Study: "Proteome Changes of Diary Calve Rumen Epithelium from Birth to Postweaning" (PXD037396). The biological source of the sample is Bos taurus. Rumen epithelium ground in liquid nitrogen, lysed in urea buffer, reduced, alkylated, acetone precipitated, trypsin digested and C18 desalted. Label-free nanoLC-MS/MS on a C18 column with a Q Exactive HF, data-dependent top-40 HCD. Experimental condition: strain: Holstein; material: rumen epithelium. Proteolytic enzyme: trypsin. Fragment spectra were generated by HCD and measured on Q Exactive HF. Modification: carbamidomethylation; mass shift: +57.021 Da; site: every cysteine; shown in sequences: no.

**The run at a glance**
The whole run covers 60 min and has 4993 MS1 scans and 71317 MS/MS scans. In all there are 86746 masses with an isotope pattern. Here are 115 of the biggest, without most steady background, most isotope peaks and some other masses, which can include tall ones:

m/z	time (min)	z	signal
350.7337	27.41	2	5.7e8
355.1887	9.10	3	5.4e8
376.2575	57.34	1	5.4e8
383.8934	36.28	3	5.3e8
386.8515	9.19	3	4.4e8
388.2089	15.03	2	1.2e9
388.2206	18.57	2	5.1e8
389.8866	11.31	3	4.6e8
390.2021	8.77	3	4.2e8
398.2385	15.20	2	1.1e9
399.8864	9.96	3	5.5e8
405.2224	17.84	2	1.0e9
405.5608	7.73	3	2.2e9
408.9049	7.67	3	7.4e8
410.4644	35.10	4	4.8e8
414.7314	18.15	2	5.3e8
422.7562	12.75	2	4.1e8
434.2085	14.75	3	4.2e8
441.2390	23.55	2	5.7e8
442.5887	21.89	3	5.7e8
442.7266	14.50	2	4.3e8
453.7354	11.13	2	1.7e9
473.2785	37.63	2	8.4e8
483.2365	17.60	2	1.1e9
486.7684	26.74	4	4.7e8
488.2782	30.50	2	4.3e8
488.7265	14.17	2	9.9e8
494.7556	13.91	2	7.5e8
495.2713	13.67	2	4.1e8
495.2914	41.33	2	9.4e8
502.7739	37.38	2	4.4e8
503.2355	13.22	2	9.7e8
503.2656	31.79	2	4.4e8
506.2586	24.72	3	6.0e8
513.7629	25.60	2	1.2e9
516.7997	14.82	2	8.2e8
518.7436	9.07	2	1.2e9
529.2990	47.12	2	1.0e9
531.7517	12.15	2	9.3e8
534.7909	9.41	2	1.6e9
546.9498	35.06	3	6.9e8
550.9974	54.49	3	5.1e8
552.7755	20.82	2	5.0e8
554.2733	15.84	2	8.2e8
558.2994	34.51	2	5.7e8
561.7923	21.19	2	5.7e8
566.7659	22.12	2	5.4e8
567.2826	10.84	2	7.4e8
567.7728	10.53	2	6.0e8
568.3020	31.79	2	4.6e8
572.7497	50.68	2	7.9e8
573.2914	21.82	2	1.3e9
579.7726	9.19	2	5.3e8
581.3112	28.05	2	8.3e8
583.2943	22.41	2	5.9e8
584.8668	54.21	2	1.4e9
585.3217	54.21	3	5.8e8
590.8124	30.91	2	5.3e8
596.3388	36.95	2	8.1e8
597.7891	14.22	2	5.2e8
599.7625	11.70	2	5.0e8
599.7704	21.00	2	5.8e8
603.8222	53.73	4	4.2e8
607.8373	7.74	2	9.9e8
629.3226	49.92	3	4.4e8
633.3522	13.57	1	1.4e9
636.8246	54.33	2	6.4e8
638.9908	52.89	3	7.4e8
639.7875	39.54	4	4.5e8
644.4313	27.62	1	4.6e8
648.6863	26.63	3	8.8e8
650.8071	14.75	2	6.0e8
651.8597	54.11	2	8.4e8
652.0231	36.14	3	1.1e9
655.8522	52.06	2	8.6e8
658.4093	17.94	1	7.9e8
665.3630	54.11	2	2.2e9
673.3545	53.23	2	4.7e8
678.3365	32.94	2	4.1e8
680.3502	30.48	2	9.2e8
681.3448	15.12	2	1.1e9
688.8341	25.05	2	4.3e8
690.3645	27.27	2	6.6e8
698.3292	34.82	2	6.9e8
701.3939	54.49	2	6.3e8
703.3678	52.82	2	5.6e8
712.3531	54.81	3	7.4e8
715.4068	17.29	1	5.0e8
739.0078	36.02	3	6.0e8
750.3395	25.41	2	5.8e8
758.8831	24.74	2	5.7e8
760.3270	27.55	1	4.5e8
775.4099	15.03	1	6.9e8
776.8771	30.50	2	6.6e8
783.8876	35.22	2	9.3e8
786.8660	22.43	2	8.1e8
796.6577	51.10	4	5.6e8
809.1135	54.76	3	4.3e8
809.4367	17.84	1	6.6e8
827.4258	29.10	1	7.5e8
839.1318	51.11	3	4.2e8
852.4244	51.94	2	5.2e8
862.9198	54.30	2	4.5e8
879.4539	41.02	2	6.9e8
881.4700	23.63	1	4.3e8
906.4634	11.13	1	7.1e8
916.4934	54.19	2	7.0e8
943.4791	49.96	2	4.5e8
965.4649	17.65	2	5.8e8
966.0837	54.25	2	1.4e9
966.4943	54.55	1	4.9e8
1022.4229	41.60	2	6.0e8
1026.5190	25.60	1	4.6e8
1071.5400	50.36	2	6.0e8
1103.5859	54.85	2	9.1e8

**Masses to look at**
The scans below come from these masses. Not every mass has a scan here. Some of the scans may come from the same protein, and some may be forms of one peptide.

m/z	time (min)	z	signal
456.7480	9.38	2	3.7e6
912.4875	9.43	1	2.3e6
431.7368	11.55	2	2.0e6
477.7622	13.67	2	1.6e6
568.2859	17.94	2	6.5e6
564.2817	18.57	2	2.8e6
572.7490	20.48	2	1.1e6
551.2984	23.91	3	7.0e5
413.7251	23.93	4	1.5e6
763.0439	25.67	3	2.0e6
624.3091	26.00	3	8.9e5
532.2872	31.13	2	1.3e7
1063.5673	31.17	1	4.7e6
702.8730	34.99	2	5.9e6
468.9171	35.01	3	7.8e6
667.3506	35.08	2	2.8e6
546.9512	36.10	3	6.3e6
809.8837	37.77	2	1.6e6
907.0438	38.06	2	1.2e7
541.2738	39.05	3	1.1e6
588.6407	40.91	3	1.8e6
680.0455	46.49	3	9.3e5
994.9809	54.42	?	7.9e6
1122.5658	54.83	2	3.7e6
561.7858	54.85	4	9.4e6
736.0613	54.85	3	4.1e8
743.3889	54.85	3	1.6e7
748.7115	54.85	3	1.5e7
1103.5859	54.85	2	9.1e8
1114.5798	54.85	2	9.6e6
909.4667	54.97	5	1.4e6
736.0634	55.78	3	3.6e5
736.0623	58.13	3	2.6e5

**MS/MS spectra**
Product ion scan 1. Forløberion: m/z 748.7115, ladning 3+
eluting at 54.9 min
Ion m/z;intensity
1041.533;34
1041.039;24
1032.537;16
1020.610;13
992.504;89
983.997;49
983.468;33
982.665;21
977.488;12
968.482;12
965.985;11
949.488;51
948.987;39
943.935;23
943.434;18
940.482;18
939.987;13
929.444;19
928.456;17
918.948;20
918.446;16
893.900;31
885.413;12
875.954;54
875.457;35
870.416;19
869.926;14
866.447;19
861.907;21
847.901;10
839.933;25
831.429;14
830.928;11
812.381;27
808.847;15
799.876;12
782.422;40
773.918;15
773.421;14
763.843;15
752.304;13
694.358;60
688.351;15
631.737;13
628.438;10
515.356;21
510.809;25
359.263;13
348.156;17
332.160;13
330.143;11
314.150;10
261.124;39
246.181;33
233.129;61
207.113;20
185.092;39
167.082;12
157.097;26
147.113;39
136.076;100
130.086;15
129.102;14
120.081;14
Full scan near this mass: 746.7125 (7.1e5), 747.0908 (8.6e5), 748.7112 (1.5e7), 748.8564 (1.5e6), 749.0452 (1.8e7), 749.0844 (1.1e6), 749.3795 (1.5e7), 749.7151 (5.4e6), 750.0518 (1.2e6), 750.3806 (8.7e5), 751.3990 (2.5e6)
Best hit: YPSFADAASQADGLALIGVLVK, carrying a calcium ion in place of two protons (+37.947 Da) at an undetermined site
Posterior probability: 0.90
From: Carbonic anhydrase 1 (CA1, Q1LZA1)
Fragment assignments: {"imm F": 120.081, "y1-H2O": 129.102, "y1-NH3": 130.086, "imm Y": 136.076, "y1": 147.113, "int GV": 157.097, "int PS-H2O": 167.082, "int PS": 185.092, "a2": 233.129, "y2": 246.181, "b2": 261.124, "int PSF-H2O": 314.150, "b3-H2O": 330.143, "int PSF": 332.160, "b3": 348.156, "y3": 359.263, "y5": 515.356, "y6": 628.438, "y21^3+": 694.358, "y16-H2O^2+": 773.421, "y16-NH3^2+": 773.918, "y16^2+": 782.422, "y17-H2O^2+": 830.928, "y17-NH3^2+": 831.429, "y17^2+": 839.933, "y18-H2O^2+": 866.447, "y18^2+": 875.457, "y18^2+ iso1": 875.954, "y19-H2O^2+": 939.987, "y19-NH3^2+": 940.482, "y19^2+": 948.987, "y19^2+ iso1": 949.488, "y10": 982.665, "y20-NH3^2+": 983.997, "y20^2+": 992.504, "y21^2+": 1041.039, "y21^2+ iso1": 1041.533}

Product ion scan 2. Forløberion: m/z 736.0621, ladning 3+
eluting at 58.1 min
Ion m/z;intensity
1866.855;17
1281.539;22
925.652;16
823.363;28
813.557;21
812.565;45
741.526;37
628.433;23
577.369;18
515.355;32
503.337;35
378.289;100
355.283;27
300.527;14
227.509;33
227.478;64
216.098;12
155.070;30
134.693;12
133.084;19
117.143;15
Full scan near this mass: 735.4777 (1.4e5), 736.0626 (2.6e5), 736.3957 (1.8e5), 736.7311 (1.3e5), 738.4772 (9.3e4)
Best hit: YPSFADAASQADGLALIGVLVK
Posterior probability: 0.90
From: Carbonic anhydrase 1 (CA1, Q1LZA1)
Fragment assignments: {"y5": 515.355, "y6": 628.433, "y7": 741.526, "y8": 812.565, "b8": 823.363, "y9": 925.652, "b13": 1281.539}

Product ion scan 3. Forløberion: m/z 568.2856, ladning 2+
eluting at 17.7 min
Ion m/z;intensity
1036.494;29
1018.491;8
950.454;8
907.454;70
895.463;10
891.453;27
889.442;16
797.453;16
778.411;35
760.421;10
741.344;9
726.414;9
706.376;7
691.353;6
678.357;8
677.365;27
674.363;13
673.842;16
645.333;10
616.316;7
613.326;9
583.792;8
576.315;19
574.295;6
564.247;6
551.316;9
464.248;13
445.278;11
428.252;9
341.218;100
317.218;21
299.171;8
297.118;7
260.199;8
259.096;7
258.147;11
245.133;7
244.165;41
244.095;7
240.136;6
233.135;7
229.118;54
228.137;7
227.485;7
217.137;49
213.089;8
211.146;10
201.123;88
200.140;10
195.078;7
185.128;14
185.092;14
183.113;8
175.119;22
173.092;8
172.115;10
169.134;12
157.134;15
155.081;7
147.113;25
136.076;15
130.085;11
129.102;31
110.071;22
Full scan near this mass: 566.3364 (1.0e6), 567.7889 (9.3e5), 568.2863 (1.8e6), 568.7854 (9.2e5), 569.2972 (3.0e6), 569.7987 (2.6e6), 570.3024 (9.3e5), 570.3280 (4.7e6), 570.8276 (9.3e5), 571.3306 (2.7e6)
Best hit: VEETTMQGLK
Posterior probability: 0.99
From: Very long-chain specific acyl-CoA dehydrogenase, mitochondrial (ACADVL, P48818)
Fragment assignments: {"y1-H2O": 129.102, "y1-NH3": 130.085, "y1": 147.113, "a2": 201.123, "b2": 229.118, "y2": 260.199, "int QGL": 299.171, "y3": 317.218, "y4-NH3": 428.252, "y4": 445.278, "y5": 576.315, "y6": 677.365, "y7": 778.411, "y8-H2O": 889.442, "y8": 907.454, "y9-H2O": 1018.491, "y9": 1036.494}

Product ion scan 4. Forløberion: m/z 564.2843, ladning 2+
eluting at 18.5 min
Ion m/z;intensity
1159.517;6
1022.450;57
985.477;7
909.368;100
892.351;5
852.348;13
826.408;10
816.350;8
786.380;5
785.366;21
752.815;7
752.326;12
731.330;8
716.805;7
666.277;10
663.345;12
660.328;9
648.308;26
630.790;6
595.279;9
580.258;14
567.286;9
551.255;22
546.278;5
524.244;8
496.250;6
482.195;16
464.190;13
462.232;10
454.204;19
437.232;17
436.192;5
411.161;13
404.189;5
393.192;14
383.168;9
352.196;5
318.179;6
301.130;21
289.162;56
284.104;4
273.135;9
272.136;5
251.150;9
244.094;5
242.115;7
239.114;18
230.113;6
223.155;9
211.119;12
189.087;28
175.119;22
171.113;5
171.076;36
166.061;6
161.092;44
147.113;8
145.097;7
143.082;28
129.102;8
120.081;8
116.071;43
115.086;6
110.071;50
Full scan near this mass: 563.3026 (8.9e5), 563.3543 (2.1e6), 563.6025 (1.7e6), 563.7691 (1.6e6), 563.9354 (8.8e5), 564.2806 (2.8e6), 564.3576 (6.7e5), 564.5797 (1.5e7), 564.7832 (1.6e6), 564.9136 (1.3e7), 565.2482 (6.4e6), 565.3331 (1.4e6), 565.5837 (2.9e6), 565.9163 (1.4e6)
Best hit: AASLHWTGER
Posterior probability: 0.99
From: Succinate dehydrogenase [ubiquinone] cytochrome b small subunit, mitochondrial (SDHD, Q95123)
Fragment assignments: {"imm H": 110.071, "a2": 115.086, "b2": 143.082, "y1": 175.119, "b3": 230.113, "y6^2+": 393.192, "y4": 462.232, "y5": 648.308, "y6": 785.366, "y8": 985.477}

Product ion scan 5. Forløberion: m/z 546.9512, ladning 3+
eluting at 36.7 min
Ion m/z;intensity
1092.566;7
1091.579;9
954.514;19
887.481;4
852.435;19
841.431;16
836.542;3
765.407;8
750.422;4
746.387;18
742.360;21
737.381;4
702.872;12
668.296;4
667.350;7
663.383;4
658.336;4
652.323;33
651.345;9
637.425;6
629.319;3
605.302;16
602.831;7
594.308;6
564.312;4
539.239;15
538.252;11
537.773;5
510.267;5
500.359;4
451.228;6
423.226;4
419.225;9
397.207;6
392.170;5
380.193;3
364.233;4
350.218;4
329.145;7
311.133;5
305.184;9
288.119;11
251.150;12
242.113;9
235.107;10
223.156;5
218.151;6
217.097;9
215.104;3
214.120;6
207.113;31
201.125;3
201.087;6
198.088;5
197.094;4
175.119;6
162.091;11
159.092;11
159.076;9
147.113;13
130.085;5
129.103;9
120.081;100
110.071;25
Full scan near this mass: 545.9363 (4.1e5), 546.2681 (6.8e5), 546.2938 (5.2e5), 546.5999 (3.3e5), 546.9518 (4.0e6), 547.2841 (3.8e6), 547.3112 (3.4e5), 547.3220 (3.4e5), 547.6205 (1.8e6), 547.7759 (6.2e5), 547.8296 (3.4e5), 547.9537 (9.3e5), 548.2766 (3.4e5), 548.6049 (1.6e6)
Best hit: FSAELHLVHWNSAK
Posterior probability: 0.99
From: Carbonic anhydrase 1 (CA1, Q1LZA1)
Fragment assignments: {"imm H": 110.071, "imm F": 120.081, "y1-H2O": 129.103, "y1-NH3": 130.085, "y1": 147.113, "int SA": 159.076, "imm W": 159.092, "int AE": 201.087, "y2-NH3": 201.125, "a2": 207.113, "b2-H2O": 217.097, "y2": 218.151, "int LH-CO": 223.156, "b2": 235.107, "int LH": 251.150, "int SAE": 288.119, "y3": 305.184, "int HLV": 350.218, "int LHL": 364.233, "int ELH": 380.193, "y4": 419.225, "int AELH": 451.228, "y9-NH3^2+": 537.773, "y10^2+": 602.831, "y5": 605.302, "y11^2+": 667.350, "y12^2+": 702.872, "y13-H2O^2+": 737.381, "y6": 742.360, "y13^2+": 746.387, "y7": 841.431, "y8": 954.514, "y9": 1091.579}

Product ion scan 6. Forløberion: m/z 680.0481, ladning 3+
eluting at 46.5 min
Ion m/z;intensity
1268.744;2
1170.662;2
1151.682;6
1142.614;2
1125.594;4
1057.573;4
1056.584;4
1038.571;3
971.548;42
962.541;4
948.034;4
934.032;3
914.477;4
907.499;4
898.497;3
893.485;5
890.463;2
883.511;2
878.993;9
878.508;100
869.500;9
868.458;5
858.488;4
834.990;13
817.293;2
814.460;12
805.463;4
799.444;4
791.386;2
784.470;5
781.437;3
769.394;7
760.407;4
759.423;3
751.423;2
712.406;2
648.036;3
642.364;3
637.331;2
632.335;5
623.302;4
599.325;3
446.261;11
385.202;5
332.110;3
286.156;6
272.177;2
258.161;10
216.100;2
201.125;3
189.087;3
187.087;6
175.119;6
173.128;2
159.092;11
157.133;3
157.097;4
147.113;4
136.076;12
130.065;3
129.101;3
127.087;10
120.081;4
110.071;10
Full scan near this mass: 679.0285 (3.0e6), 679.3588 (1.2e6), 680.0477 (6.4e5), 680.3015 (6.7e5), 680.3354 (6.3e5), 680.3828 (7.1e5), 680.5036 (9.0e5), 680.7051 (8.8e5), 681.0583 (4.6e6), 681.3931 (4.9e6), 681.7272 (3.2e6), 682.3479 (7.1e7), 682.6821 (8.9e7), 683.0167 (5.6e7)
Best hit: RAGLGSGLSLSGIVHQELSR via the M+1 peak
Posterior probability: 0.90
From: Very long-chain specific acyl-CoA dehydrogenase, mitochondrial (ACADVL, P48818)
Fragment assignments: {"imm H": 110.071, "y1": 175.119, "y6^2+": 385.202, "b7": 599.325, "y5": 632.335, "b8": 712.406, "y6": 769.394, "b9-H2O": 781.437, "b9": 799.444, "y7": 868.458, "y9": 1038.571, "b12": 1056.584, "y10": 1125.594, "b14": 1268.744}

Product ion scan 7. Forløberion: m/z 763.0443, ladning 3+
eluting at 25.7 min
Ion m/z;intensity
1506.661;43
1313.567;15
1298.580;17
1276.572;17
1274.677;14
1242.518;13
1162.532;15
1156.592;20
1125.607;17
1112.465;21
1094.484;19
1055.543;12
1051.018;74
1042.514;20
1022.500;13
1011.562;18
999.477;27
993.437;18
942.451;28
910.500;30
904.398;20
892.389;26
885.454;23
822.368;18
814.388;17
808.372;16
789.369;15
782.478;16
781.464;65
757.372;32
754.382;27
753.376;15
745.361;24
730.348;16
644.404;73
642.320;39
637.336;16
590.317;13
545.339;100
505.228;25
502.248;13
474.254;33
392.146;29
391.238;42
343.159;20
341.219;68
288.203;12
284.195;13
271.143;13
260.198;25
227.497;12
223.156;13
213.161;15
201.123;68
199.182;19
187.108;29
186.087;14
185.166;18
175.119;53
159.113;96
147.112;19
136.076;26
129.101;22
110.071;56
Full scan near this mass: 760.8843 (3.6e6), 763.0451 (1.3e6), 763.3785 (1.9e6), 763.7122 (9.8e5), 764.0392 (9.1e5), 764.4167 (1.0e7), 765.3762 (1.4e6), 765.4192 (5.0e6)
Best hit: SVGCDRPINYNTEHVGTVLR
Posterior probability: 0.99
From: Prostaglandin reductase-3 (PTGR3, Q24K16)
Fragment assignments: {"imm H": 110.071, "imm Y": 136.076, "a2": 159.113, "y1": 175.119, "int VL-CO": 185.166, "b2": 187.108, "int TV": 201.123, "int VL": 213.161, "y2": 288.203, "y7^2+": 391.238, "y5": 545.339, "y6": 644.404, "precursor-NH3^3+": 757.372, "y7": 781.464, "b14^2+": 822.368, "y8": 910.500, "b9": 999.477, "y9": 1011.562, "y17^2+": 1022.500, "y18-NH3^2+": 1042.514, "y18^2+": 1051.018, "y10": 1125.607, "b10": 1162.532, "b11": 1276.572, "b13": 1506.661}

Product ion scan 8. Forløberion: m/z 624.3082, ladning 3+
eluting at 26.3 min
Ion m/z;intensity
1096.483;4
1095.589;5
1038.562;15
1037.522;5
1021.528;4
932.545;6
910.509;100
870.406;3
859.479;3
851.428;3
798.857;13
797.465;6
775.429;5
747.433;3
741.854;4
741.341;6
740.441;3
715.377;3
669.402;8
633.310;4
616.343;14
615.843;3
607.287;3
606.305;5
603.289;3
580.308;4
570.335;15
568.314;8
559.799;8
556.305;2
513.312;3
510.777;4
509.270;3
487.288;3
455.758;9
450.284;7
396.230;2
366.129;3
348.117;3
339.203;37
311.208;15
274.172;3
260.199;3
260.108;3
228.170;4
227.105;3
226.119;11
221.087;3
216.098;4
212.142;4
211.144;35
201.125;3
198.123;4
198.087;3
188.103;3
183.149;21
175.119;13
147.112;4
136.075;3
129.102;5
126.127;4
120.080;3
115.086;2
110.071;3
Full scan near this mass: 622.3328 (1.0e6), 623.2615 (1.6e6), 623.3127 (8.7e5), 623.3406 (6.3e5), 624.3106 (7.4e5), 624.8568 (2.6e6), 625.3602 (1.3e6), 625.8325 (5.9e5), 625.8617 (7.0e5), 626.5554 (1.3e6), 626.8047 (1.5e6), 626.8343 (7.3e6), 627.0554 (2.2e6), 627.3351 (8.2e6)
Best hit: RPPVPPMPETYSQSER
Posterior probability: 0.90
From: LIM domain 7 (LMO7, A0A3Q1M7E1)
Fragment assignments: {"imm Y": 136.075, "y1": 175.119, "b5^2+": 274.172, "b4": 450.284, "b11^2+": 633.310, "a7": 747.433, "b7": 775.429, "y7": 870.406, "y9": 1096.483}

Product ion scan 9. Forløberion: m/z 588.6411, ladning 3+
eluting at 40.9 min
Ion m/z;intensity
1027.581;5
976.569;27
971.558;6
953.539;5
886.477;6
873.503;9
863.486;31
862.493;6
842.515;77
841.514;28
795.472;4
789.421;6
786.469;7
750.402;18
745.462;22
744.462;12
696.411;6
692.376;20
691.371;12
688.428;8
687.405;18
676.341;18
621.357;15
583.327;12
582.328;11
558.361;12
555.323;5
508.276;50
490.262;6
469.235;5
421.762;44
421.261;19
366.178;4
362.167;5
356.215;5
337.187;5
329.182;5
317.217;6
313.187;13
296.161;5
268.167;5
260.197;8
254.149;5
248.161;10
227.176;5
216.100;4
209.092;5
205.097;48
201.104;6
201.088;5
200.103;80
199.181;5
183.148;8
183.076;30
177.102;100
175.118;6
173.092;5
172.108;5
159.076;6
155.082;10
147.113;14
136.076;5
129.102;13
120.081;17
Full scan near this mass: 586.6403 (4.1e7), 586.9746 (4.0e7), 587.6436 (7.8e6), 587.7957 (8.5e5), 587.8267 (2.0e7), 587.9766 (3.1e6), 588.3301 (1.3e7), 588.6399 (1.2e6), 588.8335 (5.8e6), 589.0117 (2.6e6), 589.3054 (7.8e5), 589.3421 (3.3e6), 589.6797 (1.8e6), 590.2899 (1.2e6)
Best hit: VEHPSLQSPISVEWR
Posterior probability: 0.90
From: MHC class II (BoLA-DQB, Q30311)
Fragment assignments: {"y1": 175.118, "b3": 366.178, "y5": 676.341, "y6": 789.421, "y7": 886.477}
Further peaks fit a co-eluting peptide: AQILELPYTK (2+), giving y1 147.113, b2 200.103, y2 248.161, b3 313.187, y4 508.276, y5 621.357, y6 750.402, y7 863.486, y8 976.569

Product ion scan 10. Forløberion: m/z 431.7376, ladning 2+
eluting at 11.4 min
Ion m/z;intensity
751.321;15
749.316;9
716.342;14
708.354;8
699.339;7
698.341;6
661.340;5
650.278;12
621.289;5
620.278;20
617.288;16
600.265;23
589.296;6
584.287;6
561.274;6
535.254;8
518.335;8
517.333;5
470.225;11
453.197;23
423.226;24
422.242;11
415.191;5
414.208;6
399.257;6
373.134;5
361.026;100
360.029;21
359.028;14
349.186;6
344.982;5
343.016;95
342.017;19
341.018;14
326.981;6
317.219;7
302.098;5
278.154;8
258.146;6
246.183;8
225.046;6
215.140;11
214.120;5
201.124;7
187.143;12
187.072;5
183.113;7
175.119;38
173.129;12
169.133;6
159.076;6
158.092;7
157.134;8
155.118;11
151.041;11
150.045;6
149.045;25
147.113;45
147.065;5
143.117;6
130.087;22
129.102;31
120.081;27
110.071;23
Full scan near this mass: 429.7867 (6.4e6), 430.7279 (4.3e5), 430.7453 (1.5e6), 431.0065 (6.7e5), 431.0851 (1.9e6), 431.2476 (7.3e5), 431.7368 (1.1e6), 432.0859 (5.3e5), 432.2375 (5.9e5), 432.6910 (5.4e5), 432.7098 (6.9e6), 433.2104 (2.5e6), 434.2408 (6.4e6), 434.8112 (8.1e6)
Best hit: [Delta:H(2)C(2)]-KGEEFVK
Posterior probability: 0.90
From: Malate dehydrogenase, mitochondrial (MDH2, Q32LG3)
Fragment assignments: {"imm F": 120.081, "y1-H2O": 129.102, "y1-NH3": 130.087, "y1": 147.113, "b1": 155.118, "y2": 246.183, "precursor-NH3^2+": 423.226, "b4-NH3": 453.197, "b4": 470.225, "a5": 589.296, "b5-NH3": 600.265, "b5": 617.288, "b6-H2O": 698.341, "b6-NH3": 699.339, "y6": 708.354}

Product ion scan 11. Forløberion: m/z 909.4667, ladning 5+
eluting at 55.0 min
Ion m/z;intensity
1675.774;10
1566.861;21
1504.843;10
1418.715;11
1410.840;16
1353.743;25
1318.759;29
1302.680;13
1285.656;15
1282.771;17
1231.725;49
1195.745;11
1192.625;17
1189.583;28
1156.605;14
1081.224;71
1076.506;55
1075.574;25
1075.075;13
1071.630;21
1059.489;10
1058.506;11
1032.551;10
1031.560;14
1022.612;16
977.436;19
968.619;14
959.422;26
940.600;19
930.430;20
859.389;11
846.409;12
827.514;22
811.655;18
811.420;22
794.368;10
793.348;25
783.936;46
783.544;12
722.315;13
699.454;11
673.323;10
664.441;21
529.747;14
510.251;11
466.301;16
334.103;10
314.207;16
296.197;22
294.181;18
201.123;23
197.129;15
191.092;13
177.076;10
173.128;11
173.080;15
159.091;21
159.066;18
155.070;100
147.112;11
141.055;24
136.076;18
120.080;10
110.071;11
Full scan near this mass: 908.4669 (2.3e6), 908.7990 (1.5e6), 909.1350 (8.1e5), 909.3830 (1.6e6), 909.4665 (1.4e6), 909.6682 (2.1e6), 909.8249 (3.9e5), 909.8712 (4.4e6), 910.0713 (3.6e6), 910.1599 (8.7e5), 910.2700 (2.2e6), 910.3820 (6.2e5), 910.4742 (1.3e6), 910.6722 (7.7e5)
Best hit: APFTNFDPSVLLPPSLDYWAYSGSLTHPPLHESVTWIIFK
Posterior probability: 0.90
From: Carbonic anhydrase 1 (CA1, Q1LZA1)
Fragment assignments: {"imm H": 110.071, "imm F": 120.080, "imm Y": 136.076, "y1": 147.112, "imm W": 159.091, "y2": 294.181, "int PPSLDY": 673.323, "int PFTNFD": 722.315, "y13^2+": 783.936, "b7": 793.348, "b9-H2O": 959.422, "b9": 977.436, "y18^2+": 1031.560, "y19^2+": 1075.075, "y19^2+ iso1": 1075.574, "b10": 1076.506, "y28^3+": 1081.224, "y20^2+": 1156.605, "b11": 1189.583, "b12-NH3": 1285.656, "b12": 1302.680, "y13": 1566.861}

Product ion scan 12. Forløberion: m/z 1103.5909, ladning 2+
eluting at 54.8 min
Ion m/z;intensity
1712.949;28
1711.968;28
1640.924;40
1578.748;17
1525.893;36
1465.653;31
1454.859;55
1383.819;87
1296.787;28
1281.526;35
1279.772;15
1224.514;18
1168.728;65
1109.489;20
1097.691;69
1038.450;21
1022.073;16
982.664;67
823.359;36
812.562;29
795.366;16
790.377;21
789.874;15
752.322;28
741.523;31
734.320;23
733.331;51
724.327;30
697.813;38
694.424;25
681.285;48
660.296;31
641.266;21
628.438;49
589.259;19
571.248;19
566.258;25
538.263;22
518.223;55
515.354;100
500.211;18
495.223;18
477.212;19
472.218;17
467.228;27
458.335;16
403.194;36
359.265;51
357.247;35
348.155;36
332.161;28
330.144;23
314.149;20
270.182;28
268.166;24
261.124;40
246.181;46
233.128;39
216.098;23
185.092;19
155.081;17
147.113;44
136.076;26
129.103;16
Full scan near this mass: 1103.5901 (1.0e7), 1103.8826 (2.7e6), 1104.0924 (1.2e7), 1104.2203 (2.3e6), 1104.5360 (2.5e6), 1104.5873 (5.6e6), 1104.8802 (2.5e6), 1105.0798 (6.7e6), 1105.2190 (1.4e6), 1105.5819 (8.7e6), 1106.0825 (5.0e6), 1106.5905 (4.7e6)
Same neutral mass as scan 2, in a different charge state, but 3 min earlier. Shared peaks include scan 2's b8, b13, y5, y6, y7 and y8.
Best hit: YPSFADAASQADGLALIGVLVK
Posterior probability: 0.99
From: Carbonic anhydrase 1 (CA1, Q1LZA1)
Fragment assignments: {"y1-H2O": 129.103, "imm Y": 136.076, "y1": 147.113, "int PS": 185.092, "int SQ": 216.098, "a2": 233.128, "y2": 246.181, "b2": 261.124, "int IGV": 270.182, "int PSF-H2O": 314.149, "b3-H2O": 330.144, "int PSF": 332.161, "b3": 348.155, "y3": 359.265, "int PSFA": 403.194, "y4": 458.335, "a4": 467.228, "b4-H2O": 477.212, "b4": 495.223, "y5": 515.354, "int PSFAD": 518.223, "a5": 538.263, "b5": 566.258, "int PSFADA": 589.259, "y6": 628.438, "b6": 681.285, "a7": 724.327, "b7-H2O": 734.320, "y7": 741.523, "b7": 752.322, "a8": 795.366, "y8": 812.562, "b8": 823.359, "y10": 982.664, "y21^2+": 1022.073, "b10": 1038.450, "y11": 1097.691, "b11": 1109.489, "y12": 1168.728, "b12": 1224.514, "y13-NH3": 1279.772, "b13": 1281.526, "y13": 1296.787, "y14": 1383.819, "y15": 1454.859, "b15": 1465.653, "y16": 1525.893, "b16": 1578.748, "y17": 1640.924, "y18": 1711.968}

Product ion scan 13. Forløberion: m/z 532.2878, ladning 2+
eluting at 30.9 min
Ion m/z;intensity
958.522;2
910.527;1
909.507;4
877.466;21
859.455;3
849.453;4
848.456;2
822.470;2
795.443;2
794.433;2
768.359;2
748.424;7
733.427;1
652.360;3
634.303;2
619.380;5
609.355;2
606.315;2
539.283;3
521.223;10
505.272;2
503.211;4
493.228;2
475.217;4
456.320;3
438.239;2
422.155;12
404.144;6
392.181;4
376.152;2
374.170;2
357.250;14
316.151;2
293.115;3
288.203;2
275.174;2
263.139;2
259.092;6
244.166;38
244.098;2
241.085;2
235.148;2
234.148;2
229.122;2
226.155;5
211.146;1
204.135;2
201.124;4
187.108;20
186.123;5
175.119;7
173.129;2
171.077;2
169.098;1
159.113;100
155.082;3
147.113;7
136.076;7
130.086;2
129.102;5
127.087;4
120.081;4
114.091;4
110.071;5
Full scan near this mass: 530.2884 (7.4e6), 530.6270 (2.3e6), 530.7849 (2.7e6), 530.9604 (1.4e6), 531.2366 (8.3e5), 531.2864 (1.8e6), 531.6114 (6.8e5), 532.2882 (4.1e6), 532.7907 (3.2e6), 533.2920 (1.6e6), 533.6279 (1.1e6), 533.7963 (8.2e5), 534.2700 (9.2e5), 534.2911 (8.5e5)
Best hit: GPSGLLTYAGK
Posterior probability: 0.90
From: NADH-cytochrome b5 reductase 1 (CYB5R1, Q3MHW9)
Fragment assignments: {"a2": 127.087, "y1-H2O": 129.102, "y1-NH3": 130.086, "imm Y": 136.076, "y1": 147.113, "b2": 155.082, "y2-H2O": 186.123, "y2-NH3": 187.108, "y2": 204.135, "y3": 275.174, "y4": 438.239, "y5": 539.283, "y6": 652.360, "y7-NH3": 748.424, "y8": 822.470, "y9": 909.507}

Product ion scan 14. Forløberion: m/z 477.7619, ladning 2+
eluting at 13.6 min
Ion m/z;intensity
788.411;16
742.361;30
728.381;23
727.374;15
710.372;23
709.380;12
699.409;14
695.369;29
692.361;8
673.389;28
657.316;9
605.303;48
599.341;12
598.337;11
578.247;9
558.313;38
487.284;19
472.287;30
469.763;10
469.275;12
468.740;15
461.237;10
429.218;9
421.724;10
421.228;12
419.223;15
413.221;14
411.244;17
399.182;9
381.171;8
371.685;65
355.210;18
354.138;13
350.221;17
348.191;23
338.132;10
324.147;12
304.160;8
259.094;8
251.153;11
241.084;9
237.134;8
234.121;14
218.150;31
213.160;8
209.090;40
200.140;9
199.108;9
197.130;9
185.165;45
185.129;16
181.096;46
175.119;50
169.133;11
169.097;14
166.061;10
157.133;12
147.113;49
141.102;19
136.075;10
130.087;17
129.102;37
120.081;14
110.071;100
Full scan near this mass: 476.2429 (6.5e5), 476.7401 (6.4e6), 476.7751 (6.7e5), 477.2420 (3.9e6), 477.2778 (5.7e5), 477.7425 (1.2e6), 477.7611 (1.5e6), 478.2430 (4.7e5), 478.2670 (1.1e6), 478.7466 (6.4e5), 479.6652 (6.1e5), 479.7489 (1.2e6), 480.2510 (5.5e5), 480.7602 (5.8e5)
Against scan 5, the neutral mass is about 684.32 Da lighter. Recurring here: that scan's y1, y2, y4, y5 and y6.
Best hit: LVHWNSAK
Posterior probability: 0.98
From: Carbonic anhydrase 1 (CA1, Q1LZA1)
Fragment assignments: {"imm H": 110.071, "y1-H2O": 129.102, "y1-NH3": 130.087, "y1": 147.113, "a2": 185.165, "y2-H2O": 200.140, "b2": 213.160, "y2": 218.150, "b3": 350.221, "y6^2+": 371.685, "y4": 419.223, "y5": 605.303, "y6": 742.361}

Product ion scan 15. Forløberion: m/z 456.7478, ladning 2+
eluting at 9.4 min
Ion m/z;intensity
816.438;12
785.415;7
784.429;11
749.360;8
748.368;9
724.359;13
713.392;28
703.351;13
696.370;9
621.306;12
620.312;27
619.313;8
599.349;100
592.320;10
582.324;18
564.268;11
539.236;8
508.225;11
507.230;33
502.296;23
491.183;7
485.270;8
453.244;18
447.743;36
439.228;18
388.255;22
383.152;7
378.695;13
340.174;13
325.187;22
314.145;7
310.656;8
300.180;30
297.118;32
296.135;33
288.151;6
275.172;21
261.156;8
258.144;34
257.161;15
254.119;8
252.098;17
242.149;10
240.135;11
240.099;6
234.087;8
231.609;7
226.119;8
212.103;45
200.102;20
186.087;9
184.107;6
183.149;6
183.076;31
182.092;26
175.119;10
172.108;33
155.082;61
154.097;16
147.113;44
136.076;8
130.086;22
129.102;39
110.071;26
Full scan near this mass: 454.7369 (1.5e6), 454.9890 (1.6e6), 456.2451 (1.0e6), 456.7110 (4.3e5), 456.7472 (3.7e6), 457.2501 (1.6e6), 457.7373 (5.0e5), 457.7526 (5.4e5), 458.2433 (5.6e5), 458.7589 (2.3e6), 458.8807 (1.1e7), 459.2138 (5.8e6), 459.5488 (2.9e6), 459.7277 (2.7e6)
Best hit: QANPNLQK
Posterior probability: 0.99
From: Carbonic anhydrase 1 (CA1, Q1LZA1)
Fragment assignments: {"y1-H2O": 129.102, "y1-NH3": 130.086, "y1": 147.113, "a2": 172.108, "b2-H2O": 182.092, "b2-NH3": 183.076, "int NP-CO": 184.107, "int AN": 186.087, "b2": 200.102, "int NP": 212.103, "int LQ": 242.149, "y2-H2O": 257.161, "y2-NH3": 258.144, "y2": 275.172, "b3-H2O": 296.135, "b3-NH3": 297.118, "y5^2+": 300.180, "b3": 314.145, "int PNL": 325.187, "y3": 388.255, "int NPNL": 439.228, "precursor-H2O^2+": 447.743, "int PNLQ": 453.244, "y4-NH3": 485.270, "y4": 502.296, "b5-H2O": 507.230, "y5-NH3": 582.324, "y5": 599.349, "b6-H2O": 620.312, "y6-NH3": 696.370, "y6": 713.392, "b7-H2O": 748.368, "b7-NH3": 749.360, "y7": 784.429}

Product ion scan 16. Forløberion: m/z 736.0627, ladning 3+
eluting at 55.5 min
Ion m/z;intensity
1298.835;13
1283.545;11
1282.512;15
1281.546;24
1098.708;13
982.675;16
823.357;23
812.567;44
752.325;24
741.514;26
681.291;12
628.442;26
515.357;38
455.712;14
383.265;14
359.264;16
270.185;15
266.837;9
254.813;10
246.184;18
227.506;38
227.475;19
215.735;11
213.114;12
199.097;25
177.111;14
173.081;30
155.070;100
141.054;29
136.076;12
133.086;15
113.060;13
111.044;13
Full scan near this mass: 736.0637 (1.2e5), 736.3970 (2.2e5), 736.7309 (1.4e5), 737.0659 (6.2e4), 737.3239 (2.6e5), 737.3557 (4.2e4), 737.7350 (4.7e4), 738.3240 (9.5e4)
Same neutral mass as scan 12, at another charge. Shared peaks include that scan's b13, y2, y3, y5, y6, y7, y8 and y10.
Best hit: YPSFADAASQADGLALIGVLVK
Posterior probability: 0.99
From: Carbonic anhydrase 1 (CA1, Q1LZA1)
Fragment assignments: {"imm Y": 136.076, "y2": 246.184, "int IGV": 270.185, "y3": 359.264, "int LIGV": 383.265, "y5": 515.357, "y6": 628.442, "b6": 681.291, "y7": 741.514, "b7": 752.325, "y8": 812.567, "b8": 823.357, "y10": 982.675, "b13": 1281.546}

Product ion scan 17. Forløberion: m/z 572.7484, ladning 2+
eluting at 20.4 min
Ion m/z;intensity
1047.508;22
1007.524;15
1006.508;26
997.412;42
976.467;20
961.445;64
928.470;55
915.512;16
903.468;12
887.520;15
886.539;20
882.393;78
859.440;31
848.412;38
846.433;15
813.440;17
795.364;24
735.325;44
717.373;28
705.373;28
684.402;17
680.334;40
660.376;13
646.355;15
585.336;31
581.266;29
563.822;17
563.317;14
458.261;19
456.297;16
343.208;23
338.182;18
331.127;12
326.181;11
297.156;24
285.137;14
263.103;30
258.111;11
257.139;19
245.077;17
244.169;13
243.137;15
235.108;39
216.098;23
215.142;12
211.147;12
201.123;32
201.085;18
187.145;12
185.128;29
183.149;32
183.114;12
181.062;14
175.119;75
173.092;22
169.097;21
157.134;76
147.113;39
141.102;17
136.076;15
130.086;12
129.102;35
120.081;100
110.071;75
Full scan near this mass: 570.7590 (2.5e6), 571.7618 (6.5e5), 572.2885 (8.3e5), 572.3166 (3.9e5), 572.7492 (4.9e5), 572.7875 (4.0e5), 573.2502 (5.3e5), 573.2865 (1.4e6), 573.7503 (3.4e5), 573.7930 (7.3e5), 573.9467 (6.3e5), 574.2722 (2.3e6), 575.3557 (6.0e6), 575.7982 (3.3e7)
Best hit: FDSDVNEYR
Posterior probability: 0.99
From: MHC class II (BoLA-DQB, Q30311)
Fragment assignments: {"imm F": 120.081, "imm Y": 136.076, "y1": 175.119, "a2": 235.108, "b2": 263.103, "y2": 338.182, "y4": 581.266, "y5": 680.334, "y6": 795.364, "y7": 882.393, "y8": 997.412}

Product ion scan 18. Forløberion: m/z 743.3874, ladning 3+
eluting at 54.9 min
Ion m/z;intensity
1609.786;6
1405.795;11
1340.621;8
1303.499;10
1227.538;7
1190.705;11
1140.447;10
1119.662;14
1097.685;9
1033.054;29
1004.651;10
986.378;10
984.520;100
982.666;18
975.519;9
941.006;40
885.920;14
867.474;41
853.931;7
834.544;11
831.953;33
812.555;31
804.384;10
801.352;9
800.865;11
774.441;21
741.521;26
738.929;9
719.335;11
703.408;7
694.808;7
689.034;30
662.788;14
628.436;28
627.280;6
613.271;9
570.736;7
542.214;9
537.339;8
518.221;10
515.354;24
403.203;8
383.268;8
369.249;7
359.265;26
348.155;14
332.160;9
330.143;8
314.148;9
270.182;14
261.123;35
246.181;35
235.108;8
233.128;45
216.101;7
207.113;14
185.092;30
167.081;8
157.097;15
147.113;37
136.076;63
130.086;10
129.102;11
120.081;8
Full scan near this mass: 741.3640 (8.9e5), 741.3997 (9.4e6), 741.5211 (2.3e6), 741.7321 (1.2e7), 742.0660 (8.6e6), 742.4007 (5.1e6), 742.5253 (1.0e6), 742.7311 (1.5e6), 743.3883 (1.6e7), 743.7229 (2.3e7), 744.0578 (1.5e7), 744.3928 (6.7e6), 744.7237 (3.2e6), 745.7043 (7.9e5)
Compared with scan 12, this peptide measures about 21.97 Da heavier. Recurring here: that scan's y1, y2, y3, y5, y6, y7, y8 and y10. Moved by the same mass, divided by the ion's charge: scan 12's y11 to 1119.662, y12 to 1190.705, y14 to 1405.795, y21^2+ to 1033.054.
Best hit: YPSFADAASQADGLALIGVLVK with a sodium ion in place of a proton (+21.982 Da); the site is not settled
Posterior probability: 0.90
From: Carbonic anhydrase 1 (CA1, Q1LZA1)
Fragment assignments: {"imm F": 120.081, "y1-H2O": 129.102, "y1-NH3": 130.086, "imm Y": 136.076, "y1": 147.113, "int GV": 157.097, "int PS-H2O": 167.081, "int PS": 185.092, "int SF-CO": 207.113, "a2": 233.128, "int SF": 235.108, "y2": 246.181, "b2": 261.123, "int IGV": 270.182, "int PSF-H2O": 314.148, "b3-H2O": 330.143, "int PSF": 332.160, "b3": 348.155, "y3": 359.265, "int GVLV": 369.249, "int LIGV": 383.268, "y5": 515.354, "int PSFAD": 518.221, "y6": 628.436, "y21^3+": 689.034, "y14^2+": 703.408, "y15^2+": 738.929, "y7": 741.521, "y16^2+": 774.441, "y8": 812.555, "y17^2+": 831.953, "y18^2+": 867.474, "y19^2+": 941.006, "y20-H2O^2+": 975.519, "y10": 982.666, "y20^2+": 984.520, "y21^2+": 1033.054, "y11": 1119.662, "y12": 1190.705, "y14": 1405.795}

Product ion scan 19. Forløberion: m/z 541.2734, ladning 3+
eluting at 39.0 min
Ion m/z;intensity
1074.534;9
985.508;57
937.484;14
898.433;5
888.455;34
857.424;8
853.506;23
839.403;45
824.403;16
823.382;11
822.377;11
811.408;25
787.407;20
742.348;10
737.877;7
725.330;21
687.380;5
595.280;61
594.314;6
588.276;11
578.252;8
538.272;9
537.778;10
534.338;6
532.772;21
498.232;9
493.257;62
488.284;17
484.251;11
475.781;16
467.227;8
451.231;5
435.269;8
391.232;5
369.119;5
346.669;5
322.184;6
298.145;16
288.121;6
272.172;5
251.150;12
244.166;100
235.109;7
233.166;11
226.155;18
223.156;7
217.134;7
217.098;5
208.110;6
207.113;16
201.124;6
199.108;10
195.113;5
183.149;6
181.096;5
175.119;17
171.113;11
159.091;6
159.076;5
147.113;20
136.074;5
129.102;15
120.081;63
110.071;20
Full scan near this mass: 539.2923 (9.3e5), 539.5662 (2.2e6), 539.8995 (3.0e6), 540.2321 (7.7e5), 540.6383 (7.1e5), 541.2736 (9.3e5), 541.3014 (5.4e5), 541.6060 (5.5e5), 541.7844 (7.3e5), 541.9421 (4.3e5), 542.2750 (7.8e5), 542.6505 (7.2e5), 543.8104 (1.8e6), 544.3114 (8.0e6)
Relative to scan 5, the neutral mass is about 17.03 Da lighter. Shared peaks include scan 5's b2 and y1. Moved by the same mass: scan 5's y5 to 588.276, y6 to 725.330, y7 to 824.403, y8 to 937.484, y9 to 1074.534.
Best hit: FSAELHLVHWN[Ammonia-loss]SAK
Posterior probability: 0.65
From: Carbonic anhydrase 1 (CA1, Q1LZA1), if the peptide is right
Fragment assignments: {"imm H": 110.071, "imm F": 120.081, "y1-H2O": 129.102, "y1": 147.113, "imm W": 159.091, "y2-NH3": 201.124, "a2": 207.113, "b2-H2O": 217.098, "b2": 235.109, "int AELH": 451.231, "y9^2+": 537.778, "y5": 588.276, "y10^2+": 594.314, "y6": 725.330, "y13^2+": 737.877, "precursor^2+": 811.408, "y7": 824.403, "y8": 937.484, "y9": 1074.534}

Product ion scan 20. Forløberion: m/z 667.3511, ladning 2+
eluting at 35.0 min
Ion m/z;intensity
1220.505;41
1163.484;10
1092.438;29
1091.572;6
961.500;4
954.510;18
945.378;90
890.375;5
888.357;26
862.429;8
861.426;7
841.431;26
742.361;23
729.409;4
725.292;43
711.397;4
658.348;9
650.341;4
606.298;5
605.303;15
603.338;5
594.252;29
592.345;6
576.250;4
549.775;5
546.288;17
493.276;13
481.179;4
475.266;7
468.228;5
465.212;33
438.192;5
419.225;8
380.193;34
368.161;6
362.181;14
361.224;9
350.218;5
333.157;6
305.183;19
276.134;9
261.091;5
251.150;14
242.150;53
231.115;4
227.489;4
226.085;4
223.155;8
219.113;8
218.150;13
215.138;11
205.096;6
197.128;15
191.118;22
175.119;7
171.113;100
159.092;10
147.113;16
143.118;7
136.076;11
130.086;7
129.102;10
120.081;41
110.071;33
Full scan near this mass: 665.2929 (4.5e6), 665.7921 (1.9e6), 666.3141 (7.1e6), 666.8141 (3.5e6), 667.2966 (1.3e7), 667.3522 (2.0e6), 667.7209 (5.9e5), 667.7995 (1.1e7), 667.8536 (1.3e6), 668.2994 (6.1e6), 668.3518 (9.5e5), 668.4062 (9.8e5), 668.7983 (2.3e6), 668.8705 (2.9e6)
Against scan 5, the neutral mass is about 305.14 Da lighter. The peaks in common include scan 5's y2, y3, y4, y5, y6, y7, y8 and y9.
Best hit: ELHLVHWNSAK
Posterior probability: 0.99
From: Carbonic anhydrase 1 (CA1, Q1LZA1)
Fragment assignments: {"imm H": 110.071, "y1-H2O": 129.102, "y1-NH3": 130.086, "y1": 147.113, "imm W": 159.092, "a2": 215.138, "y2": 218.150, "y3": 305.183, "int HLV": 350.218, "b3-H2O": 362.181, "b3": 380.193, "y4": 419.225, "b4-H2O": 475.266, "b4": 493.276, "y9^2+": 546.288, "b9-H2O^2+": 549.775, "b5": 592.345, "y5": 605.303, "precursor-H2O^2+": 658.348, "b6-H2O": 711.397, "b6": 729.409, "y6": 742.361, "y7": 841.431, "y8": 954.510, "y9": 1091.572}

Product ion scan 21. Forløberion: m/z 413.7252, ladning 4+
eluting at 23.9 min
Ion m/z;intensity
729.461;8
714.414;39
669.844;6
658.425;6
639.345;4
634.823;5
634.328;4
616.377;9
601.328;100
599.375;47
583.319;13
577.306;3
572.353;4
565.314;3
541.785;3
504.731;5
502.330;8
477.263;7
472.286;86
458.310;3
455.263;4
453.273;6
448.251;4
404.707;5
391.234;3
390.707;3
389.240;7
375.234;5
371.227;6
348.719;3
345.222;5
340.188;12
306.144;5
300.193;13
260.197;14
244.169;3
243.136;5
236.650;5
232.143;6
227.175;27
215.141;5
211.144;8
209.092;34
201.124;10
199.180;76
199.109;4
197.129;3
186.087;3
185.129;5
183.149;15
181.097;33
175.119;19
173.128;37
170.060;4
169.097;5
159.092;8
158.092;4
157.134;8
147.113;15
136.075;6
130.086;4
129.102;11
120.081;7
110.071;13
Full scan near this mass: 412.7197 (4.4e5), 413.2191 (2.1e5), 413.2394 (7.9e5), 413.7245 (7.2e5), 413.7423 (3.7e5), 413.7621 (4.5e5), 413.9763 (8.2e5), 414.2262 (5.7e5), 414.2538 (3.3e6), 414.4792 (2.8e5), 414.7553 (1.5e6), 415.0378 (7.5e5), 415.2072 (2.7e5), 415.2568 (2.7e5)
Best hit: SLLANAEGDREVHIK
Posterior probability: 0.90
From: Carbonic anhydrase 1 (CA1, Q1LZA1)
Fragment assignments: {"imm H": 110.071, "y1-H2O": 129.102, "y1-NH3": 130.086, "y1": 147.113, "a2": 173.128, "b2": 201.124, "y2": 260.197, "y6^2+": 391.234, "y8^2+": 477.263, "y9^2+": 541.785, "y10^2+": 577.306, "y11^2+": 634.328, "y12^2+": 669.844}

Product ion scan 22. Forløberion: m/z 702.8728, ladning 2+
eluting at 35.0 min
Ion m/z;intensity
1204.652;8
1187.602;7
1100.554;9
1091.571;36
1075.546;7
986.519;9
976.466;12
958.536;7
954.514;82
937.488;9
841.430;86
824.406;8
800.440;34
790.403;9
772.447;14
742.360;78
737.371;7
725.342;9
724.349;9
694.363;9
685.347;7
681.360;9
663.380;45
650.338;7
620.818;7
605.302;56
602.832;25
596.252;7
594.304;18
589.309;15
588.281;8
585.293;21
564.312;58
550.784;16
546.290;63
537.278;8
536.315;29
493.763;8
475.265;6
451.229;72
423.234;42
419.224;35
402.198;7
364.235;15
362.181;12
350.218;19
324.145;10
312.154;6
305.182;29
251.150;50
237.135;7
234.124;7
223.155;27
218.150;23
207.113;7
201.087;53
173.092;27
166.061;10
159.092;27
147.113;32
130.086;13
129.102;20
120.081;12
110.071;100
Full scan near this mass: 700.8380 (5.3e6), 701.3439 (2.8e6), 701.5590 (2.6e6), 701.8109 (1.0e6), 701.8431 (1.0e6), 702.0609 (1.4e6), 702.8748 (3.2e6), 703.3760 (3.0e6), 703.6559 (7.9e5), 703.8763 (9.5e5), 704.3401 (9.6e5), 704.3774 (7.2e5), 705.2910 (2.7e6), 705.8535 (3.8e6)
Against scan 20, the neutral mass is about 71.04 Da heavier. The peaks in common include that scan's y3, y4, y5, y6, y7, y8, y9 and y9^2+. Shifted by that mass: scan 20's b3 to 451.229 (b4 here), b4 to 564.312 (b5 here), b5 to 663.380 (b6 here), b6 to 800.440 (b7 here).
Best hit: AELHLVHWNSAK
Posterior probability: 0.99
From: Carbonic anhydrase 1 (CA1, Q1LZA1)
Fragment assignments: {"imm H": 110.071, "y1-H2O": 129.102, "y1-NH3": 130.086, "y1": 147.113, "imm W": 159.092, "a2": 173.092, "b2": 201.087, "y2": 218.150, "int LH-CO": 223.155, "int VH": 237.135, "int LH": 251.150, "y3": 305.182, "int HW": 324.145, "int HLV": 350.218, "int LHL": 364.235, "y4-NH3": 402.198, "y4": 419.224, "a4": 423.234, "b4": 451.229, "b8^2+": 493.763, "a5": 536.315, "y9^2+": 546.290, "b9^2+": 550.784, "b5": 564.312, "b10-H2O^2+": 585.293, "y5-NH3": 588.281, "b10^2+": 594.304, "y10^2+": 602.832, "y5": 605.302, "b11-H2O^2+": 620.818, "b6": 663.380, "precursor-NH3^2+": 694.363, "y6-H2O": 724.349, "y6-NH3": 725.342, "y6": 742.360, "a7": 772.447, "b7": 800.440, "y7-NH3": 824.406, "y7": 841.430, "y8-NH3": 937.488, "y8": 954.514, "b8": 986.519, "y9": 1091.571, "b9": 1100.554, "b10": 1187.602, "y10": 1204.652}

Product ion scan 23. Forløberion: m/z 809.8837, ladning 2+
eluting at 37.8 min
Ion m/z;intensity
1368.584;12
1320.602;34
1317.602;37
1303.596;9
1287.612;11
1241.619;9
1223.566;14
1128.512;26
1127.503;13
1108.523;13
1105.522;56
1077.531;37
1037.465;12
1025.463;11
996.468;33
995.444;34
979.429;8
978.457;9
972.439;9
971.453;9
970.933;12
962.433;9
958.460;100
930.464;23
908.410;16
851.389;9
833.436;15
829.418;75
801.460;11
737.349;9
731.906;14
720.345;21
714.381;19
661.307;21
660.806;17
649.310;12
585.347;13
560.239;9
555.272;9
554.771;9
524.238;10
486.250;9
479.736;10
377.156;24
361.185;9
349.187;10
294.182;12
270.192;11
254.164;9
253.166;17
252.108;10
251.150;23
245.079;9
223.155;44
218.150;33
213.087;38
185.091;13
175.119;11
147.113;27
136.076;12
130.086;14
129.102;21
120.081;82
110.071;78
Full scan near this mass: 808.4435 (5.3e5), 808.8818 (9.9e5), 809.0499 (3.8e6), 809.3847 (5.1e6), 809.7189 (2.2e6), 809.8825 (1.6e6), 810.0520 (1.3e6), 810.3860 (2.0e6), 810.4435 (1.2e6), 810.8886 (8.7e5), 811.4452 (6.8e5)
Best hit: HINMDGTINVDDFK
Posterior probability: 0.70
From: U5 small nuclear ribonucleoprotein 200 kDa helicase (SNRNP200, E1BH78), if the peptide is right
Fragment assignments: {"imm H": 110.071, "imm F": 120.081, "y1-H2O": 129.102, "y1-NH3": 130.086, "y1": 147.113, "a2": 223.155, "b2": 251.150, "y2": 294.182, "y4": 524.238, "y6": 737.349, "b9-H2O": 978.457, "b9-NH3": 979.429, "b9": 996.468, "b10-H2O": 1077.531, "y10-H2O": 1105.522}

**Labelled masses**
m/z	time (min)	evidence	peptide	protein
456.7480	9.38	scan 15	QANPNLQK	CA1
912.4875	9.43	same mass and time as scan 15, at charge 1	QANPNLQK	CA1
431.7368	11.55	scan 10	[Delta:H(2)C(2)]-KGEEFVK	MDH2
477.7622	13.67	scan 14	LVHWNSAK	CA1
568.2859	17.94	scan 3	VEETTMQGLK	ACADVL
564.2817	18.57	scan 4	AASLHWTGER	SDHD
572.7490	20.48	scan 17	FDSDVNEYR	BoLA-DQB
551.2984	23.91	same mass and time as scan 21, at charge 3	SLLANAEGDREVHIK	CA1
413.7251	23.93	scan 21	SLLANAEGDREVHIK	CA1
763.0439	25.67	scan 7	SVGCDRPINYNTEHVGTVLR	PTGR3
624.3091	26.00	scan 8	RPPVPPMPETYSQSER	LMO7
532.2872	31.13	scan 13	GPSGLLTYAGK	CYB5R1
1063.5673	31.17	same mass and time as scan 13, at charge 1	GPSGLLTYAGK	CYB5R1
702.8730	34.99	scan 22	AELHLVHWNSAK	CA1
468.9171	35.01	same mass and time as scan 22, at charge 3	AELHLVHWNSAK	CA1
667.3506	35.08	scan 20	ELHLVHWNSAK	CA1
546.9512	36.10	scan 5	FSAELHLVHWNSAK	CA1
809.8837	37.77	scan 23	HINMDGTINVDDFK (uncertain)	SNRNP200, if the peptide is right
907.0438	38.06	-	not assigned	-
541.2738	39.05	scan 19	FSAELHLVHWN[Ammonia-loss]SAK (uncertain)	CA1, if the peptide is right
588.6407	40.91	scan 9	VEHPSLQSPISVEWR	BoLA-DQB
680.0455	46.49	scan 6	RAGLGSGLSLSGIVHQELSR via the M+1 peak	ACADVL
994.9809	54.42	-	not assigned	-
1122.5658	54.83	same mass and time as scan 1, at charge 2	YPSFADAASQADGLALIGVLVK + a calcium ion in place of two protons (+37.947 Da) (site open)	CA1
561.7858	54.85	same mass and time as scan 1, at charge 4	YPSFADAASQADGLALIGVLVK, carrying a calcium ion in place of two protons (+37.947 Da) at an undetermined site	CA1
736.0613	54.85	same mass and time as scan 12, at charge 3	YPSFADAASQADGLALIGVLVK	CA1
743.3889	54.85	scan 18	YPSFADAASQADGLALIGVLVK plus a sodium ion in place of a proton (+21.982 Da), site not determined	CA1
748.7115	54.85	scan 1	YPSFADAASQADGLALIGVLVK with a calcium ion in place of two protons (+37.947 Da); the site is not settled	CA1
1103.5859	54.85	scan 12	YPSFADAASQADGLALIGVLVK	CA1
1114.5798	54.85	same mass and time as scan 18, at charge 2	YPSFADAASQADGLALIGVLVK with a sodium ion in place of a proton (+21.982 Da); the site is not settled	CA1
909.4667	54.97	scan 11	APFTNFDPSVLLPPSLDYWAYSGSLTHPPLHESVTWIIFK	CA1
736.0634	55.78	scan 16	YPSFADAASQADGLALIGVLVK	CA1
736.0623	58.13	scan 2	YPSFADAASQADGLALIGVLVK	CA1

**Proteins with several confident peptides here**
- Scans 1, 2, 5, 11, 12, 14, 15, 16, 18, 20, 21 and 22: 8 peptides of Carbonic anhydrase 1 (CA1, Q1LZA1). These scans cover residues 115-150, 153-160, 175-214 and 229-243 of its 261 residues. Scan 19 may belong here too.
- Scans 3 and 6: 2 peptides of Very long-chain specific acyl-CoA dehydrogenase, mitochondrial (ACADVL, P48818). These scans cover residues 128-137 and 512-531 of its 655 residues.
- Scans 9 and 17: 2 peptides of MHC class II (BoLA-DQB, Q30311). These scans cover residues 72-80 and 207-221 of its 261 residues.